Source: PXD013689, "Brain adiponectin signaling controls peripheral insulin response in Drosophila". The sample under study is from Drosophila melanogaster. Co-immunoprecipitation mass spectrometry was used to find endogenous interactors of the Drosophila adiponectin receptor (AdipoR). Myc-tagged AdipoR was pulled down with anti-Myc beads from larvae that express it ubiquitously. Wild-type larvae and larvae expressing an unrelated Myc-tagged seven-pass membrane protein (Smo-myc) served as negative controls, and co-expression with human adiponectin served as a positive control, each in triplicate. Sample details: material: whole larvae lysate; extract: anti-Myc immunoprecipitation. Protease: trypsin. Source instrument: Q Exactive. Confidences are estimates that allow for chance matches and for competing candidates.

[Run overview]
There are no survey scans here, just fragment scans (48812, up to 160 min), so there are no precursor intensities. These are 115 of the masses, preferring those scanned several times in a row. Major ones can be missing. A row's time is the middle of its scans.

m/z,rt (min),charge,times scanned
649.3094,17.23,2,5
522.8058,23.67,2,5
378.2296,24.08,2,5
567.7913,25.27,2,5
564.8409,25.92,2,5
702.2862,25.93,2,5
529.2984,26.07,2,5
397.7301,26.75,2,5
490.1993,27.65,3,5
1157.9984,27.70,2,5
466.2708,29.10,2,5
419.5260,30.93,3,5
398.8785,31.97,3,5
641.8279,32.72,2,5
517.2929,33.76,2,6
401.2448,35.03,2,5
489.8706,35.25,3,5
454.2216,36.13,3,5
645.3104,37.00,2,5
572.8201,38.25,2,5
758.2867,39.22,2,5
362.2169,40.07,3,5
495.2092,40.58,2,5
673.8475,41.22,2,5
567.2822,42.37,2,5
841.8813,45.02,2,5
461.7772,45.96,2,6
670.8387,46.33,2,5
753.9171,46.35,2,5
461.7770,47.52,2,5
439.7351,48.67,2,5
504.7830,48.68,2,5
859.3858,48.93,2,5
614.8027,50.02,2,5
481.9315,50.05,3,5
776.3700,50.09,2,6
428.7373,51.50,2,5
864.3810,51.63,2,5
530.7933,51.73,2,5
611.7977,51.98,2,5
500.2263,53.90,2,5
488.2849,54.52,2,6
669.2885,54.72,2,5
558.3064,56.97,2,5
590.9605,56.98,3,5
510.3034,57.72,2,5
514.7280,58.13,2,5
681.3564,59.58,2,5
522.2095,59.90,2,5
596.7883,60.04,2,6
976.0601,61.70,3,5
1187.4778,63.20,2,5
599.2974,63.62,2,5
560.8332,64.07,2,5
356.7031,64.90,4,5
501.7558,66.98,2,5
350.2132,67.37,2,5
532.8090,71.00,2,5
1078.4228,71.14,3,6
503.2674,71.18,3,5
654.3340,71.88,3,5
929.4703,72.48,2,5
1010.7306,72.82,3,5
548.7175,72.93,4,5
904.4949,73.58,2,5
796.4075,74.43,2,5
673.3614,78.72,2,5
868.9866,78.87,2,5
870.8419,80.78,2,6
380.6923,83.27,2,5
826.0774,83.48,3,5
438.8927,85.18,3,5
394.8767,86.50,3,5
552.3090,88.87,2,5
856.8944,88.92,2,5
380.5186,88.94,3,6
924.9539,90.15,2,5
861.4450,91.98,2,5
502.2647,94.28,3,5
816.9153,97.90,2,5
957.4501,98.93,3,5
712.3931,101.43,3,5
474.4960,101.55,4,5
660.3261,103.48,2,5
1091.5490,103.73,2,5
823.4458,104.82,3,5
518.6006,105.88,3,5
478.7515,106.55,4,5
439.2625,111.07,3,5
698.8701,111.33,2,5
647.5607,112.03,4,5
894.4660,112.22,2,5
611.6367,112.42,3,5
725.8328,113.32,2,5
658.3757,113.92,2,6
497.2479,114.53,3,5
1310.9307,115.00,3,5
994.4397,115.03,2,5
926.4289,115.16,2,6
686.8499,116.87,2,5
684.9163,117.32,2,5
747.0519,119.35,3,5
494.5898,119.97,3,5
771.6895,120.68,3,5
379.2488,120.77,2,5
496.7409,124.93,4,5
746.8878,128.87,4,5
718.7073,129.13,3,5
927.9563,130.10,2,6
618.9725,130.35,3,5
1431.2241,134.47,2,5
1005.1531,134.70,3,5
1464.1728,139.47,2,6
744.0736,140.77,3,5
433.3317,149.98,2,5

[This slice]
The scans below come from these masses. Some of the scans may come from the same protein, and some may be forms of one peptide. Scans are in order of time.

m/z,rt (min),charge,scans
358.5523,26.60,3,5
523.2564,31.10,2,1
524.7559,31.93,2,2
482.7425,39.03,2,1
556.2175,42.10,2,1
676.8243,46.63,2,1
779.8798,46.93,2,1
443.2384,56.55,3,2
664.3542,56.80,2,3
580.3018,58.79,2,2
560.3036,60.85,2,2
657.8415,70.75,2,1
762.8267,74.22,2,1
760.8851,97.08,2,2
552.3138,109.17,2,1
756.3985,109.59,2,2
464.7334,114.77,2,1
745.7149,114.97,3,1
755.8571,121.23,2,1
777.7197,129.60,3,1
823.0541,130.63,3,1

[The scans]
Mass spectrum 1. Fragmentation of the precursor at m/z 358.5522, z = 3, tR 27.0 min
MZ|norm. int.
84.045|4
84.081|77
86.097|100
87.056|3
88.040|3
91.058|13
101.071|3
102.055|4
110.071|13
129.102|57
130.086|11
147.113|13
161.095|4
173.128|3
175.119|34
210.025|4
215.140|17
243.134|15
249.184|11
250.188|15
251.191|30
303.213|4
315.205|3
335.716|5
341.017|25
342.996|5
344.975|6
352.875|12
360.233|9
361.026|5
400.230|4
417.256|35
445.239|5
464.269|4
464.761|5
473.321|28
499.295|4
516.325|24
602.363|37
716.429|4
Rank 1: KQTSIVNKR
Assignment confidence: near certain
Source protein: GH03795p (Dmel\CG18178, Q9VT38)
Matched peaks:
84.045 → Imm-Q-NH3
84.081 → Imm-K-NH3
86.097 → Imm-L/I
87.056 → Imm-N
101.071 → Imm-Q
175.119 → y1
303.213 → y2
315.205 → y5^2
352.875 → prec-NH3^3
400.230 → y3-NH3
417.256 → y3
445.239 → b4
464.269 → y8-H2O^2
464.761 → y8-NH3^2
499.295 → y4-NH3
516.325 → y4

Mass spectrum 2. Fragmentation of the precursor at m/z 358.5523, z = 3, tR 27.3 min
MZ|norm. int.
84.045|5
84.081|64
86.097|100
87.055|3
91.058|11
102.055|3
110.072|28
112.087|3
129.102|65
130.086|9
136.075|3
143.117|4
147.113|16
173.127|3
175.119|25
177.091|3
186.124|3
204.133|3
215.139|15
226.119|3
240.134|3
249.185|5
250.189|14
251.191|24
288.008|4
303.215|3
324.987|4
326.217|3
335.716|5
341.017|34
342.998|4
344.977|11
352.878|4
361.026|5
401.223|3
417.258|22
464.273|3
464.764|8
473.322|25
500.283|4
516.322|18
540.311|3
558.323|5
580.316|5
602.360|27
The same precursor as scan 1 and at about the same time. Recurring here: that scan's y1, y2, y3 and y4.
Rank 1: KQTSIVNKR
Assignment confidence: very likely
Source protein: GH03795p (Dmel\CG18178, Q9VT38)
Matched peaks:
84.045 → Imm-Q-NH3
84.081 → Imm-K-NH3
86.097 → Imm-L/I
87.055 → Imm-N
112.087 → Imm-R-NH3
175.119 → y1
240.134 → b2-NH3
303.215 → y2
352.878 → prec-NH3^3
417.258 → y3
464.273 → y8-H2O^2
464.764 → y8-NH3^2
516.322 → y4
540.311 → b5-H2O
558.323 → b5

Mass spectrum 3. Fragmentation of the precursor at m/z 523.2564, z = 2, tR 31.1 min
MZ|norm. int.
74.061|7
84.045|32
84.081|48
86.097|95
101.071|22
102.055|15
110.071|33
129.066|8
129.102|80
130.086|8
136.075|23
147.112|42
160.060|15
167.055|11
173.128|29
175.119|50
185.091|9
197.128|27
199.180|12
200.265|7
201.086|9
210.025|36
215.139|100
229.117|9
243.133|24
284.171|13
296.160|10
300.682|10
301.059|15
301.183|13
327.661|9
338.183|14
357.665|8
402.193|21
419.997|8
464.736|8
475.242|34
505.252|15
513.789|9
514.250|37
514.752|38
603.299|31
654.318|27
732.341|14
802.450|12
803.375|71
Rank 1: EIAEQHYR
Assignment confidence: near certain
Source protein: Myosin-VIIa (ck, Q9V3Z6)
Matched peaks:
84.045 → Imm-E-H2O
86.097 → Imm-L/I
101.071 → Imm-Q
102.055 → a1
110.071 → Imm-H
136.075 → Imm-Y
175.119 → y1
201.086 → internal AE
215.139 → a2
243.133 → b2
296.160 → b3-H2O
338.183 → y2
357.665 → y5-H2O^2
402.193 → y6^2
475.242 → y3
514.250 → prec-H2O^2
514.752 → prec-H2O^2 isotope
603.299 → y4
732.341 → y5
803.375 → y6

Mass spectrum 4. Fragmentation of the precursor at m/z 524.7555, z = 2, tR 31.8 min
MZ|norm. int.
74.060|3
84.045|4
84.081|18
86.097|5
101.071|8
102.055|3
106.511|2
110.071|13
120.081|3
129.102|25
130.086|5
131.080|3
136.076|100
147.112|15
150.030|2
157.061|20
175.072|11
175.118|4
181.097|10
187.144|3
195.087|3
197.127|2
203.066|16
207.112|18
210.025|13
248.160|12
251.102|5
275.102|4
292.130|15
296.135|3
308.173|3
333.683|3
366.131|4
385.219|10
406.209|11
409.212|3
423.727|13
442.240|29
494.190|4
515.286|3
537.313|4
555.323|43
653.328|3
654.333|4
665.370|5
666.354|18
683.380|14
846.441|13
Rank 1: SDYQLGHTK
Assignment confidence: near certain
Source protein: Myosin-VIIa (ck, Q9V3Z6)
Matched peaks:
74.060 → Imm-T
84.045 → Imm-Q-NH3
84.081 → Imm-K-NH3
86.097 → Imm-L/I
101.071 → Imm-Q
110.071 → Imm-H
129.102 → y1-H2O
130.086 → y1-NH3
136.076 → Imm-Y
147.112 → y1
175.072 → a2
195.087 → internal GH
203.066 → b2
248.160 → y2
292.130 → internal YQ
296.135 → internal GHT
308.173 → internal LGH
333.683 → y6-NH3^2
366.131 → b3
385.219 → y3
423.727 → y7^2
442.240 → y4
494.190 → b4
537.313 → y5-H2O
555.323 → y5
665.370 → y6-H2O
666.354 → y6-NH3
683.380 → y6
846.441 → y7

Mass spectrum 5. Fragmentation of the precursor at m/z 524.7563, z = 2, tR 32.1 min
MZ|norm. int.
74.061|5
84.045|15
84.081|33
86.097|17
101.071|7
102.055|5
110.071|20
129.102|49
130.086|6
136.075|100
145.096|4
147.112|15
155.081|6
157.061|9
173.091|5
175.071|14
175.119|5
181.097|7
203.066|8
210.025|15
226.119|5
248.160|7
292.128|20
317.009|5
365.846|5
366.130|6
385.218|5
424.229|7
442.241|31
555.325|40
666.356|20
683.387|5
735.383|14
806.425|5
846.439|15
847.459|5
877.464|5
Same precursor as scan 4 and at about the same time. Recurring here: scan 4's b3, y1, y2, y3, y4, y5, y6 and y7.
Rank 1: SDYQLGHTK
Assignment confidence: near certain
Source protein: Myosin-VIIa (ck, Q9V3Z6)
Matched peaks:
74.061 → Imm-T
84.045 → Imm-Q-NH3
84.081 → Imm-K-NH3
86.097 → Imm-L/I
101.071 → Imm-Q
110.071 → Imm-H
129.102 → y1-H2O
130.086 → y1-NH3
136.075 → Imm-Y
147.112 → y1
175.071 → a2
203.066 → b2
248.160 → y2
292.128 → internal YQ
366.130 → b3
385.218 → y3
424.229 → y4-H2O
442.241 → y4
555.325 → y5
666.356 → y6-NH3
683.387 → y6
846.439 → y7

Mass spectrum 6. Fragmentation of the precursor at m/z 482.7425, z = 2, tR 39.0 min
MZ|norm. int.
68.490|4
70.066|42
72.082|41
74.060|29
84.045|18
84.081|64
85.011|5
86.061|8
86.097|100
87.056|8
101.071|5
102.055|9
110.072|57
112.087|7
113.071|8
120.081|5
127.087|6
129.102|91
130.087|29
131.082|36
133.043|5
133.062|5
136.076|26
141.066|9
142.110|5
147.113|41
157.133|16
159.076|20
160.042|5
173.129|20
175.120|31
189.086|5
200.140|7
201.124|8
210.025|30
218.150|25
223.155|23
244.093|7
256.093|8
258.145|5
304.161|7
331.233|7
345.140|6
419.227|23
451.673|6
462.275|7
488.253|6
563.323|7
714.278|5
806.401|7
Rank 1: GTDQTMLAK
Assignment confidence: near certain
Source protein: Myosin-VIIa (ck, Q9V3Z6)
Matched peaks:
74.060 → Imm-T
84.045 → Imm-Q-NH3
84.081 → Imm-K-NH3
86.097 → Imm-L/I
101.071 → Imm-Q
129.102 → y1-H2O
130.087 → y1-NH3
131.082 → a2
141.066 → b2-H2O
147.113 → y1
159.076 → b2
200.140 → y2-H2O
201.124 → y2-NH3
218.150 → y2
256.093 → b3-H2O
331.233 → y3
345.140 → internal TDQ
462.275 → y4
563.323 → y5
806.401 → y7

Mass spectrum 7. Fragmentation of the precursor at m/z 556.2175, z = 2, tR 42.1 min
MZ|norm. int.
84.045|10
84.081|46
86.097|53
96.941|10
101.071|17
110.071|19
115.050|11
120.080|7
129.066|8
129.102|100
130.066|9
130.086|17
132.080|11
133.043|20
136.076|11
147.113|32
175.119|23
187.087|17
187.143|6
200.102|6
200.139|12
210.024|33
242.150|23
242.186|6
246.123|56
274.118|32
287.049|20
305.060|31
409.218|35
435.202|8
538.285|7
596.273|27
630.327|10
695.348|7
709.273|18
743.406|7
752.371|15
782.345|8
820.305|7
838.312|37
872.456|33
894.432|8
Rank 1: SWENC[Carbamidomethyl]GC[Carbamidomethyl]AK
Assignment confidence: near certain
Source protein: Probable peptidyl-tRNA hydrolase 2 (CG1307, O97067)
Matched peaks:
84.045 → Imm-E-H2O
84.081 → Imm-K-NH3
129.102 → y1-H2O
130.086 → y1-NH3
133.043 → Imm-C(cam)
147.113 → y1
200.139 → y2-H2O
246.123 → a2
274.118 → b2
435.202 → y4
709.273 → y6
820.305 → y7-H2O
838.312 → y7

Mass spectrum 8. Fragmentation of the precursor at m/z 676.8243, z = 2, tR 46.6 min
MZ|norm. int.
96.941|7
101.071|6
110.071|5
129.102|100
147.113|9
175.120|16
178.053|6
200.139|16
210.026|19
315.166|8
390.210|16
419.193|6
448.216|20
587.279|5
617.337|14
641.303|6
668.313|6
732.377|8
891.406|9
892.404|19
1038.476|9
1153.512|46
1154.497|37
Rank 1: AKDFC[Carbamidomethyl]NNISQR
Assignment confidence: near certain
Source protein: Myosin-VIIa (ck, Q9V3Z6)
Matched peaks:
101.071 → Imm-Q
175.120 → y1
200.139 → b2
315.166 → b3
390.210 → y3
617.337 → y5
641.303 → y10^2
668.313 → prec-NH3^2
891.406 → y7
1038.476 → y8
1153.512 → y9

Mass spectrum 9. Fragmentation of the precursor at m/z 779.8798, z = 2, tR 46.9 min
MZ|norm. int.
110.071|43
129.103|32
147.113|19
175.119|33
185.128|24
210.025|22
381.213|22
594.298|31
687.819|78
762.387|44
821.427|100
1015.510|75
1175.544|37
Rank 1: IAAQC[Carbamidomethyl]GHGAVGAYQR
Assignment confidence: very likely
Source protein: Probable peptidyl-tRNA hydrolase 2 (CG1307, O97067)
Matched peaks:
110.071 → Imm-H
175.119 → y1
185.128 → b2
594.298 → y5
687.819 → y13^2
821.427 → y8
1015.510 → y10
1175.544 → y11

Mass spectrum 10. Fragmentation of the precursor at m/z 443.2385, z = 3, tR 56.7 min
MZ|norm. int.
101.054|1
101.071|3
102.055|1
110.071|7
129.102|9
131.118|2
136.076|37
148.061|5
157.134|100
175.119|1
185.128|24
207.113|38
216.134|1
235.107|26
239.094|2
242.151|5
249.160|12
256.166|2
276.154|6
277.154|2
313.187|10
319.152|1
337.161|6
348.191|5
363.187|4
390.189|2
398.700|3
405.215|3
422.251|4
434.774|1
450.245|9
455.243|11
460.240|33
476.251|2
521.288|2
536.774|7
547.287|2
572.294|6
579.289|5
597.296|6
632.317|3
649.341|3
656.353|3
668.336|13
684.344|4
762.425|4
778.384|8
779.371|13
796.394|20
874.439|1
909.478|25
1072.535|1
Rank 1: AIAYIQAHPSKE
Assignment confidence: near certain
Source protein: Larval cuticle protein 4 (Lcp4, P07189)
Matched peaks:
101.071 → Imm-Q
102.055 → Imm-E
110.071 → Imm-H
136.076 → Imm-Y
148.061 → y1
157.134 → a2
185.128 → b2
207.113 → internal AY-CO
216.134 → internal SK
235.107 → internal AY
242.151 → internal IQ
249.160 → internal YI-CO
256.166 → b3
276.154 → y2
277.154 → internal YI
313.187 → internal IQA
337.161 → internal QAH
348.191 → internal IAY
363.187 → y3
390.189 → y7-NH3^2
398.700 → y7^2
405.215 → internal YIQ
450.245 → internal IQAH
455.243 → y8^2
460.240 → y4
476.251 → internal AYIQ
536.774 → y9^2
572.294 → y10^2
579.289 → y5-H2O
597.296 → y5
668.336 → y6
778.384 → y7-H2O
779.371 → y7-NH3
796.394 → y7
909.478 → y8
1072.535 → y9

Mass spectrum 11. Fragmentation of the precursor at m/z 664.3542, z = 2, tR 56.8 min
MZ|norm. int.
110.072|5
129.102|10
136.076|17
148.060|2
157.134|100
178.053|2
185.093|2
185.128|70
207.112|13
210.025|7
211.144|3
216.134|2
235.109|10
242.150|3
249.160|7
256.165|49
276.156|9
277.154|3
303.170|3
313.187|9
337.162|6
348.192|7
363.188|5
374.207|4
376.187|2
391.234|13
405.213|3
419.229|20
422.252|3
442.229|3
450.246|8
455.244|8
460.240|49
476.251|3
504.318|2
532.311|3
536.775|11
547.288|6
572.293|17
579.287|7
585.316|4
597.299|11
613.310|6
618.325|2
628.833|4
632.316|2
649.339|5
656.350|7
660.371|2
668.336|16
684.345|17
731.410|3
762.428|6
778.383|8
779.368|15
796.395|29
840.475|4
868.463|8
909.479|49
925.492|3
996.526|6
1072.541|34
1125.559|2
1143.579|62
The same neutral mass as scan 10, in a different charge state and at about the same time. The peaks in common include scan 10's y5, y6, y7, y8, y8^2, y9, y9^2 and y10^2.
Rank 1: AIAYIQAHPSKE
Assignment confidence: near certain
Source protein: Larval cuticle protein 4 (Lcp4, P07189)
Matched peaks:
110.072 → Imm-H
136.076 → Imm-Y
148.060 → y1
157.134 → a2
185.093 → internal PS
185.128 → b2
207.112 → internal AY-CO
216.134 → internal SK
235.109 → internal AY
242.150 → internal IQ
249.160 → internal YI-CO
256.165 → b3
276.156 → y2
277.154 → internal YI
313.187 → internal IQA
337.162 → internal QAH
348.192 → internal IAY
363.188 → y3
391.234 → a4
405.213 → internal YIQ
419.229 → b4
442.229 → y4-H2O
450.246 → internal IQAH
455.244 → y8^2
460.240 → y4
476.251 → internal AYIQ
504.318 → a5
532.311 → b5
536.775 → y9^2
572.293 → y10^2
579.287 → y5-H2O
597.299 → y5
628.833 → y11^2
660.371 → b6
668.336 → y6
731.410 → b7
778.383 → y7-H2O
779.368 → y7-NH3
796.395 → y7
840.475 → a8
868.463 → b8
909.479 → y8
1072.541 → y9
1125.559 → y10-H2O
1143.579 → y10

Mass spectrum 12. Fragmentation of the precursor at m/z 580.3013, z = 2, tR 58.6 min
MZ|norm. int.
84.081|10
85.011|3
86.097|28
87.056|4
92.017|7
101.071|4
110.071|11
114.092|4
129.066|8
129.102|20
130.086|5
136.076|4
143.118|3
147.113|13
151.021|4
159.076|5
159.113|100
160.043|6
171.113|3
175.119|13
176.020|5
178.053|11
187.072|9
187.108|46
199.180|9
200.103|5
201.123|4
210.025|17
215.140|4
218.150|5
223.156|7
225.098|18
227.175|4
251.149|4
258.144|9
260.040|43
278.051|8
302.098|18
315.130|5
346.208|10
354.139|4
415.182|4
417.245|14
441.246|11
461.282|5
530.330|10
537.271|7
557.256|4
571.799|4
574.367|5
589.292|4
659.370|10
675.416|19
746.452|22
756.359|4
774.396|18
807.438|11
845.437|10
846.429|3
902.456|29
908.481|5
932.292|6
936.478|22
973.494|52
Rank 1: SVAGADELAQAK
Assignment confidence: near certain
Source protein: LD24381p1 (CG9684-RA, N0A2N3)
Matched peaks:
84.081 → Imm-K-NH3
86.097 → Imm-L/I
101.071 → Imm-Q
129.066 → internal AG
129.102 → y1-H2O
130.086 → y1-NH3
143.118 → internal VA-CO
147.113 → y1
159.076 → internal AD-CO
159.113 → a2
171.113 → internal VA
187.072 → internal AD
187.108 → b2
200.103 → internal AQ
201.123 → y2-NH3
218.150 → y2
258.144 → b3
315.130 → internal AGAD
346.208 → y3
417.245 → y4
530.330 → y5
659.370 → y6
774.396 → y7
845.437 → y8
902.456 → y9
973.494 → y10

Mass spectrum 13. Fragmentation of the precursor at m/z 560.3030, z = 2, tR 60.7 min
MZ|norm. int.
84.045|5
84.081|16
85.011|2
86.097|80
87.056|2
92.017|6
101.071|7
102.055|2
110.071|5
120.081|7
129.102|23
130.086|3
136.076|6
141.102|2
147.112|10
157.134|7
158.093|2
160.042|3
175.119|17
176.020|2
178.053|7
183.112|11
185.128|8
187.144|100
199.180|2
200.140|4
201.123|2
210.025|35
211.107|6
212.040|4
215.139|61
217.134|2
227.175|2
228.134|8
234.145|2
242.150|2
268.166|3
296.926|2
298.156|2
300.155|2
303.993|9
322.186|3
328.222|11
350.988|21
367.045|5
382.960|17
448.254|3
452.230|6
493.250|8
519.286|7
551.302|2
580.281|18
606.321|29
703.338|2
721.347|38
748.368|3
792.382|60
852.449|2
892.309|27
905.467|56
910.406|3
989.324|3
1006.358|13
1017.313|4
Rank 1: TLLADSATTAR
Assignment confidence: near certain
Source protein: Myosin-VIIa (ck, Q9V3Z6)
Matched peaks:
86.097 → Imm-L/I
157.134 → internal LA-CO
158.093 → y1-NH3
175.119 → y1
185.128 → internal LA
187.144 → a2
199.180 → internal LL-CO
215.139 → b2
227.175 → internal LL
300.155 → internal LAD
328.222 → b3
448.254 → y4
519.286 → y5
551.302 → prec-H2O^2
606.321 → y6
703.338 → y7-H2O
721.347 → y7
792.382 → y8
905.467 → y9

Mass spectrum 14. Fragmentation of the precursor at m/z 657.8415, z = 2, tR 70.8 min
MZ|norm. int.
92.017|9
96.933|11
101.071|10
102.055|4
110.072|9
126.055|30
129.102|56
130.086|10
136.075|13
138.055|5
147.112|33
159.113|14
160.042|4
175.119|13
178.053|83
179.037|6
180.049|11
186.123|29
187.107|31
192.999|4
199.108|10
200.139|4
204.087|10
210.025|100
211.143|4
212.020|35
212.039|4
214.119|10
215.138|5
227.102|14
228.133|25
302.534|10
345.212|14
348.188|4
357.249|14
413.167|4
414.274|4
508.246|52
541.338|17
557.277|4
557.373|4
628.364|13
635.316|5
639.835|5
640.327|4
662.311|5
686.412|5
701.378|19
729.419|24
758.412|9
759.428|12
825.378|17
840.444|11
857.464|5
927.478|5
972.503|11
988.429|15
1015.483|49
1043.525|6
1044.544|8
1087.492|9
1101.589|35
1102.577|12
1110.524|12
Rank 1: SVIPC[Carbamidomethyl]QDTPAVK
Assignment confidence: very likely
Source protein: Leukotriene A(4) hydrolase (pepCG10602, Q9VJ39)
Matched peaks:
101.071 → Imm-Q
129.102 → y1-H2O
130.086 → y1-NH3
147.112 → y1
159.113 → a2
187.107 → b2
414.274 → y4
508.246 → y9^2
557.277 → b5
758.412 → y7
1015.483 → y9
Probably mixed in: KKESDLPEADQTSPSPIK (3+, m/z 657.34): y3 357.249, y6 628.364, b6 701.378, b8 927.478, y9 972.503

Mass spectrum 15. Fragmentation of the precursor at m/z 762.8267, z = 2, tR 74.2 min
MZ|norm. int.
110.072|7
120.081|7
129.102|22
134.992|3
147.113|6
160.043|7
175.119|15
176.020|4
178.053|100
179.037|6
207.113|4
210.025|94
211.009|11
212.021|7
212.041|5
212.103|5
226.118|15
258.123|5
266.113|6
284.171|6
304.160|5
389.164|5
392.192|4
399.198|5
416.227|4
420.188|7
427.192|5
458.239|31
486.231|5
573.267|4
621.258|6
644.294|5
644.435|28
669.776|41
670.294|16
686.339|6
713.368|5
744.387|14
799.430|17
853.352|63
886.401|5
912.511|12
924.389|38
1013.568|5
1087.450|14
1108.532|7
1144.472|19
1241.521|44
Rank 1: EGPPGYAPYC[Carbamidomethyl]EER
Assignment confidence: near certain
Source protein: Myosin-VIIa (ck, Q9V3Z6)
Matched peaks:
175.119 → y1
266.113 → b3-H2O
304.160 → y2
420.188 → b5-H2O
486.231 → internal PPGYA
621.258 → y10^2
853.352 → y6
924.389 → y7
1087.450 → y8
1144.472 → y9
1241.521 → y10

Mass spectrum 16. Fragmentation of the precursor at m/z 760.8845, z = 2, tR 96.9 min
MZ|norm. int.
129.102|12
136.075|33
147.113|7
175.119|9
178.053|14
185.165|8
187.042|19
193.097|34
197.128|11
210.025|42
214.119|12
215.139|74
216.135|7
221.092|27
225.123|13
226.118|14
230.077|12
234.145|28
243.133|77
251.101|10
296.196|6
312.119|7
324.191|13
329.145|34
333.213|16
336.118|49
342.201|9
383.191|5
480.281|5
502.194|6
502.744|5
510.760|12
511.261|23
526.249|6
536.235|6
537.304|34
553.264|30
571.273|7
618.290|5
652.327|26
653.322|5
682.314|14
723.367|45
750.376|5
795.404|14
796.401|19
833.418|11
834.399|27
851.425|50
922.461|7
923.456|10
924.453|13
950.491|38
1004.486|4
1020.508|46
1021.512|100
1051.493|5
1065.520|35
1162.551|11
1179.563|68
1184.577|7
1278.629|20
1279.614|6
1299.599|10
Rank 1: ELVNDVQADGFVSK
Assignment confidence: near certain
Source protein: Larval cuticle protein 4 (Lcp4, P07189)
Matched peaks:
129.102 → y1-H2O
147.113 → y1
214.119 → internal VN
215.139 → a2
216.135 → y2-H2O
225.123 → b2-H2O
230.077 → internal ND
234.145 → y2
243.133 → b2
324.191 → b3-H2O
329.145 → internal VND
333.213 → y3
342.201 → b3
480.281 → y4
537.304 → y5
553.264 → b5-H2O
571.273 → b5
652.327 → y6
723.367 → y7
833.418 → y8-H2O
834.399 → y8-NH3
851.425 → y8
950.491 → y9
1065.520 → y10
1179.563 → y11
1278.629 → y12
Probably mixed in: GYDYPQLESYQR (2+, m/z 759.85): y1 175.119, b2 221.092, b3 336.118, y5 682.314, y6 795.404, y7 923.456, y8 1020.508

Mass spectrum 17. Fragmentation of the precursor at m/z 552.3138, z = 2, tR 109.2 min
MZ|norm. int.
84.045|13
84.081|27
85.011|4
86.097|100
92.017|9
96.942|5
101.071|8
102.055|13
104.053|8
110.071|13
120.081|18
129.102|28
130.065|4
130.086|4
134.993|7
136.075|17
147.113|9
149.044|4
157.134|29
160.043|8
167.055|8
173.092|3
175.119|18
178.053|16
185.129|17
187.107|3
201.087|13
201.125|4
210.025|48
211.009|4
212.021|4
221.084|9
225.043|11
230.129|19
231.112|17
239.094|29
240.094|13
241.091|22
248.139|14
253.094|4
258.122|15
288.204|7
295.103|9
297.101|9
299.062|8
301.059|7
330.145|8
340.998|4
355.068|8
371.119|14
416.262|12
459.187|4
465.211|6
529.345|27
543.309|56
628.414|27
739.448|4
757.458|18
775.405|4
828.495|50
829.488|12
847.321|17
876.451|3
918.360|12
Rank 1: QFAEVLQLR
Assignment confidence: near certain
Source protein: Myosin-VIIa (ck, Q9V3Z6)
Matched peaks:
84.045 → Imm-E-H2O
86.097 → Imm-L/I
101.071 → a1
102.055 → Imm-E
120.081 → Imm-F
173.092 → internal AE-CO
175.119 → y1
201.087 → internal AE
248.139 → a2
258.122 → b2-H2O
288.204 → y2
330.145 → b3-NH3
416.262 → y3
459.187 → b4-NH3
529.345 → y4
543.309 → prec-H2O^2
628.414 → y5
739.448 → y6-H2O
757.458 → y6
828.495 → y7

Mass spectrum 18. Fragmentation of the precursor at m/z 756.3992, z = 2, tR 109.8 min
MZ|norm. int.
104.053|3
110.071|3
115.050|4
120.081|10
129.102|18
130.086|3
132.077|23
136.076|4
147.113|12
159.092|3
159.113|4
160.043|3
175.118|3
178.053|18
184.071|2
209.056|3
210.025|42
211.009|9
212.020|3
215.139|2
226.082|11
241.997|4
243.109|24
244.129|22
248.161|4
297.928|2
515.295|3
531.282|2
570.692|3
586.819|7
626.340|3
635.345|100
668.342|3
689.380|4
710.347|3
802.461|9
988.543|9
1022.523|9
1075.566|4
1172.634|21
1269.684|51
Rank 1: NQPPSWLELQATK
Assignment confidence: near certain
Source protein: Myosin-VIIa (ck, Q9V3Z6)
Matched peaks:
129.102 → y1-H2O
130.086 → y1-NH3
147.113 → y1
159.092 → Imm-W
226.082 → b2-NH3
243.109 → b2
248.161 → y2
586.819 → y10^2
626.340 → y11-H2O^2
635.345 → y11^2
689.380 → y6
710.347 → internal PPSWLE
802.461 → y7
988.543 → y8
1075.566 → y9
1172.634 → y10
1269.684 → y11

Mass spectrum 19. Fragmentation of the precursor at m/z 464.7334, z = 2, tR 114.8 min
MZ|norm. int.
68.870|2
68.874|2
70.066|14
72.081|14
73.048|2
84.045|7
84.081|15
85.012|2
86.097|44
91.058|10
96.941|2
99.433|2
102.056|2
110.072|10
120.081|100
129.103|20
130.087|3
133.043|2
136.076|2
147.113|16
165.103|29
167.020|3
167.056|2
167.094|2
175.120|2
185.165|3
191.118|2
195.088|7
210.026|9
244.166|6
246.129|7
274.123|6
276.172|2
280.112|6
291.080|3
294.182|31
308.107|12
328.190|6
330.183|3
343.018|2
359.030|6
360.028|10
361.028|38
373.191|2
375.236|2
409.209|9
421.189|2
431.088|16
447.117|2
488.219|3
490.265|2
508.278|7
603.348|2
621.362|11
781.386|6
Rank 1: FC[Carbamidomethyl]LVDFK
Assignment confidence: near certain
Source protein: GH03795p (Dmel\CG18178, Q9VT38)
Matched peaks:
72.081 → Imm-V
84.081 → Imm-K-NH3
86.097 → Imm-L/I
120.081 → Imm-F
129.103 → y1-H2O
130.087 → y1-NH3
133.043 → Imm-C(cam)
147.113 → y1
246.129 → y4-NH3^2
274.123 → internal C[Carbamidomethyl]L
276.172 → y2-H2O
280.112 → a2
294.182 → y2
308.107 → b2
328.190 → internal LVD
373.191 → internal C[Carbamidomethyl]LV
409.209 → y3
421.189 → b3
488.219 → internal C[Carbamidomethyl]LVD
490.265 → y4-H2O
508.278 → y4
603.348 → y5-H2O
621.362 → y5
781.386 → y6

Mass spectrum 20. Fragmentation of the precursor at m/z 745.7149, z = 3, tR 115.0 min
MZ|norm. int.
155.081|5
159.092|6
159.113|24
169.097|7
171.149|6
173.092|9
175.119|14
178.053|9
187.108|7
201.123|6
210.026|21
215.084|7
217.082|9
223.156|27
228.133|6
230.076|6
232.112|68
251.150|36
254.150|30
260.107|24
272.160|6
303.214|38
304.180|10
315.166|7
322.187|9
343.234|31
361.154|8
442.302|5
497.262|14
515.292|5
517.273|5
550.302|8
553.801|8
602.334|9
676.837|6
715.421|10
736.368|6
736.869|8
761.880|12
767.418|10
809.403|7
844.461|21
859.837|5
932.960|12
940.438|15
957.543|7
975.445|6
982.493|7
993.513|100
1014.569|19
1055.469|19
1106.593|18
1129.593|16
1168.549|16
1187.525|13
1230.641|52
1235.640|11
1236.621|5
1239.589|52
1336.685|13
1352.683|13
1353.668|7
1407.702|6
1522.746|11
Rank 1: ATVVDNLDATEIPEHINVER
Assignment confidence: near certain
Source protein: Myosin-VIIa (ck, Q9V3Z6)
Matched peaks:
155.081 → b2-H2O
173.092 → b2
175.119 → y1
254.150 → b3-H2O
272.160 → b3
497.262 → y8^2
517.273 → y4
553.801 → y9^2
761.880 → y13^2
767.418 → y6
932.960 → y16^2
982.493 → y17^2
993.513 → y8
1106.593 → y9
1235.640 → y10
1336.685 → y11
1522.746 → y13
Probably mixed in: HLALDMYMPDKR (2+, m/z 745.37): b2 251.150, y2 303.214, b3 322.187, y4 515.292, b5 550.302, y6 809.403, y7 940.438, b8 975.445, y8 1055.469, y9 1168.549, b10 1187.525, y10 1239.589

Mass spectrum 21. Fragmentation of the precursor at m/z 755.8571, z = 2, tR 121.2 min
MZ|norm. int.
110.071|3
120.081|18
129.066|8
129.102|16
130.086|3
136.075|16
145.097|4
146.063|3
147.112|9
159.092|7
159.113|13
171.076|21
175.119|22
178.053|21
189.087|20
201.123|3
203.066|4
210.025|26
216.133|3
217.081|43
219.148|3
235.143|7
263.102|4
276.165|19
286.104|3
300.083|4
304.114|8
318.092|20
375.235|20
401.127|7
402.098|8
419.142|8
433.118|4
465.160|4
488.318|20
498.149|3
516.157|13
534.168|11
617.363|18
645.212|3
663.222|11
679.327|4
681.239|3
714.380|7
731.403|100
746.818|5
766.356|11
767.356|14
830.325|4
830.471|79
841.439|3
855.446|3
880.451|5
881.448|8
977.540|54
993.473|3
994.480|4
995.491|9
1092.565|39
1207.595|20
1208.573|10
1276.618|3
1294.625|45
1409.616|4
Rank 1: TDSDDFVNELVTR
Assignment confidence: near certain
Source protein: GH03795p (Dmel\CG18178, Q9VT38)
Matched peaks:
120.081 → Imm-F
175.119 → y1
189.087 → a2
201.123 → internal VT
203.066 → internal DS
217.081 → b2
263.102 → internal DF
276.165 → y2
286.104 → b3-H2O
300.083 → internal DSD-H2O
304.114 → b3
318.092 → internal DSD
375.235 → y3
401.127 → b4-H2O
419.142 → b4
433.118 → internal DSDD
465.160 → internal SDDF
488.318 → y4
516.157 → b5-H2O
534.168 → b5
617.363 → y5
663.222 → b6-H2O
681.239 → b6
714.380 → y6-NH3
731.403 → y6
830.471 → y7
977.540 → y8
1092.565 → y9
1207.595 → y10
1276.618 → y11-H2O
1294.625 → y11

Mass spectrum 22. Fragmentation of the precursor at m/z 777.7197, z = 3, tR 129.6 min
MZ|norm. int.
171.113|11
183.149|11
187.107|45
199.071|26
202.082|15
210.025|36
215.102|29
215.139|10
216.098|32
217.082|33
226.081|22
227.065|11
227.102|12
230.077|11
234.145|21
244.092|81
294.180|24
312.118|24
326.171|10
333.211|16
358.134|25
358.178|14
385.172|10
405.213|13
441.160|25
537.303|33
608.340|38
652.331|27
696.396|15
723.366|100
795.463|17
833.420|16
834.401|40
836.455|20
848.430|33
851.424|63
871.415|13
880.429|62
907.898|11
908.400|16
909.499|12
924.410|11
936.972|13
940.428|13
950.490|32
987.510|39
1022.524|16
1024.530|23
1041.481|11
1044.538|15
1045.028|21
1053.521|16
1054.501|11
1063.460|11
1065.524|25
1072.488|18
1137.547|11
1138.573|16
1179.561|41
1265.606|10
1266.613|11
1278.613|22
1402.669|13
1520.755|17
Relative to scan 16, this peptide measures about 810.38 Da heavier. Shared peaks include that scan's y5, y6, y7, y8, y9, y10, y11 and y12. Shifted by that mass: that scan's b2 to 1053.521 (b9 here).
Rank 1: NENPEVKELVNDVQADGFVSK
Assignment confidence: near certain
Source protein: Larval cuticle protein 4 (Lcp4, P07189)
Matched peaks:
187.107 → internal VS
202.082 → internal ND-CO
215.102 → internal DV
216.098 → a2
226.081 → b2-H2O
227.065 → b2-NH3
227.102 → internal PE
230.077 → internal ND
234.145 → y2
244.092 → b2
326.171 → internal PEV
333.211 → y3
358.134 → b3
537.303 → y5
652.331 → y6
723.366 → y7
833.420 → y8-H2O
834.401 → y8-NH3
851.424 → y8
940.428 → b8
950.490 → y9
987.510 → y18^2
1044.538 → y19^2
1053.521 → b9
1065.524 → y10
1179.561 → y11
1266.613 → b11
1278.613 → y12
1520.755 → y14

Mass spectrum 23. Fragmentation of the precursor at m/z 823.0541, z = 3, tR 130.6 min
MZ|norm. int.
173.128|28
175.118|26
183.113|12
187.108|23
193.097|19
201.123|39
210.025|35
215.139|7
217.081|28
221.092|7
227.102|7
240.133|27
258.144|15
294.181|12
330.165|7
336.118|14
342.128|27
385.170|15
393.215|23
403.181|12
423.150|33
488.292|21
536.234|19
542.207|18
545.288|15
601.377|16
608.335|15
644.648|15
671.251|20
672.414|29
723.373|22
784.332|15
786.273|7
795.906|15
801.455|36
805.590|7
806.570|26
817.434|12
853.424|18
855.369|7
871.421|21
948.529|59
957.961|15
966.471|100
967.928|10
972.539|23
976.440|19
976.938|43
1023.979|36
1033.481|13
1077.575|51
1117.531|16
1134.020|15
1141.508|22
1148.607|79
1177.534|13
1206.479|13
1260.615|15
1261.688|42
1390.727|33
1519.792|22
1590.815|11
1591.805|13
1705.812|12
Rank 1: LSGYDPEDAEELAEFEALNAKR
Assignment confidence: very likely
Source protein: FI17817p1 (Tango5, Q9W2S1)
Matched peaks:
173.128 → a2
175.118 → y1
183.113 → b2-H2O
193.097 → internal GY-CO
201.123 → b2
221.092 → internal GY
227.102 → internal PE
240.133 → b3-H2O
258.144 → b3
336.118 → internal GYD
342.128 → internal DPE
423.150 → internal SGYD
488.292 → y4
536.234 → b5
542.207 → internal PEDAE
601.377 → y5
671.251 → internal PEDAEE
672.414 → y6
795.906 → y14^2
801.455 → y7
853.424 → y15^2
948.529 → y8
957.961 → y17-NH3^2
966.471 → y17^2
1023.979 → y18^2
1077.575 → y9
1134.020 → y20^2
1148.607 → y10
1177.534 → y21^2
1206.479 → b11
1261.688 → y11
1390.727 → y12
1519.792 → y13
1590.815 → y14

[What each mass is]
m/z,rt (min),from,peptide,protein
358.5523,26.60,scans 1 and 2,KQTSIVNKR,GH03795p (Q9VT38)
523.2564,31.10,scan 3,EIAEQHYR,ck
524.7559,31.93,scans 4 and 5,SDYQLGHTK,ck
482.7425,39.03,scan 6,GTDQTMLAK,ck
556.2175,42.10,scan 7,SWENC[Carbamidomethyl]GC[Carbamidomethyl]AK,CG1307
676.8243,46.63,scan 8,AKDFC[Carbamidomethyl]NNISQR,ck
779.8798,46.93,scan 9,IAAQC[Carbamidomethyl]GHGAVGAYQR,CG1307
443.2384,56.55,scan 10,AIAYIQAHPSKE,Lcp4
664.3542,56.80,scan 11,AIAYIQAHPSKE,Lcp4
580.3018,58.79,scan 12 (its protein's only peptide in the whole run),SVAGADELAQAK,LD24381p1 (N0A2N3) (rests on one peptide)
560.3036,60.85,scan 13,TLLADSATTAR,ck
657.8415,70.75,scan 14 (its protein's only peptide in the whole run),SVIPC[Carbamidomethyl]QDTPAVK,Leukotriene A(4) hydrolase (Q9VJ39) (rests on one peptide)
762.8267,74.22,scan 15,EGPPGYAPYC[Carbamidomethyl]EER,ck
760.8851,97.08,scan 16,ELVNDVQADGFVSK,Lcp4
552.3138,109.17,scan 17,QFAEVLQLR,ck
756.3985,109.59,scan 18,NQPPSWLELQATK,ck
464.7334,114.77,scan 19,FC[Carbamidomethyl]LVDFK,GH03795p (Q9VT38)
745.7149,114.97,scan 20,ATVVDNLDATEIPEHINVER,ck
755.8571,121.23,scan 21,TDSDDFVNELVTR,GH03795p (Q9VT38)
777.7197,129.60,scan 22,NENPEVKELVNDVQADGFVSK,Lcp4
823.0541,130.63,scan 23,LSGYDPEDAEELAEFEALNAKR,Tango5

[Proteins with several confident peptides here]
- Scans 1, 2, 19 and 21: 3 peptides of GH03795p (Dmel\CG18178, Q9VT38). These scans cover residues 139-145 and 177-198 of its 374 residues.
- Scans 3, 4, 5, 6, 8, 13, 15, 17, 18 and 20: 9 peptides of Myosin-VIIa (ck, Q9V3Z6). These scans cover residues 333-352, 513-521, 709-717, 857-865, 882-889, 1210-1222, 1233-1245, 1263-1273 and 1877-1887 of its 2167 residues.
- Scans 7 and 9: 2 peptides of Probable peptidyl-tRNA hydrolase 2 (CG1307, O97067). These scans cover residues 89-103 and 114-122 of its 186 residues.
- Scans 10, 11, 16 and 22: 3 peptides of Larval cuticle protein 4 (Lcp4, P07189). These scans cover residues 17-37 and 101-112 of its 112 residues.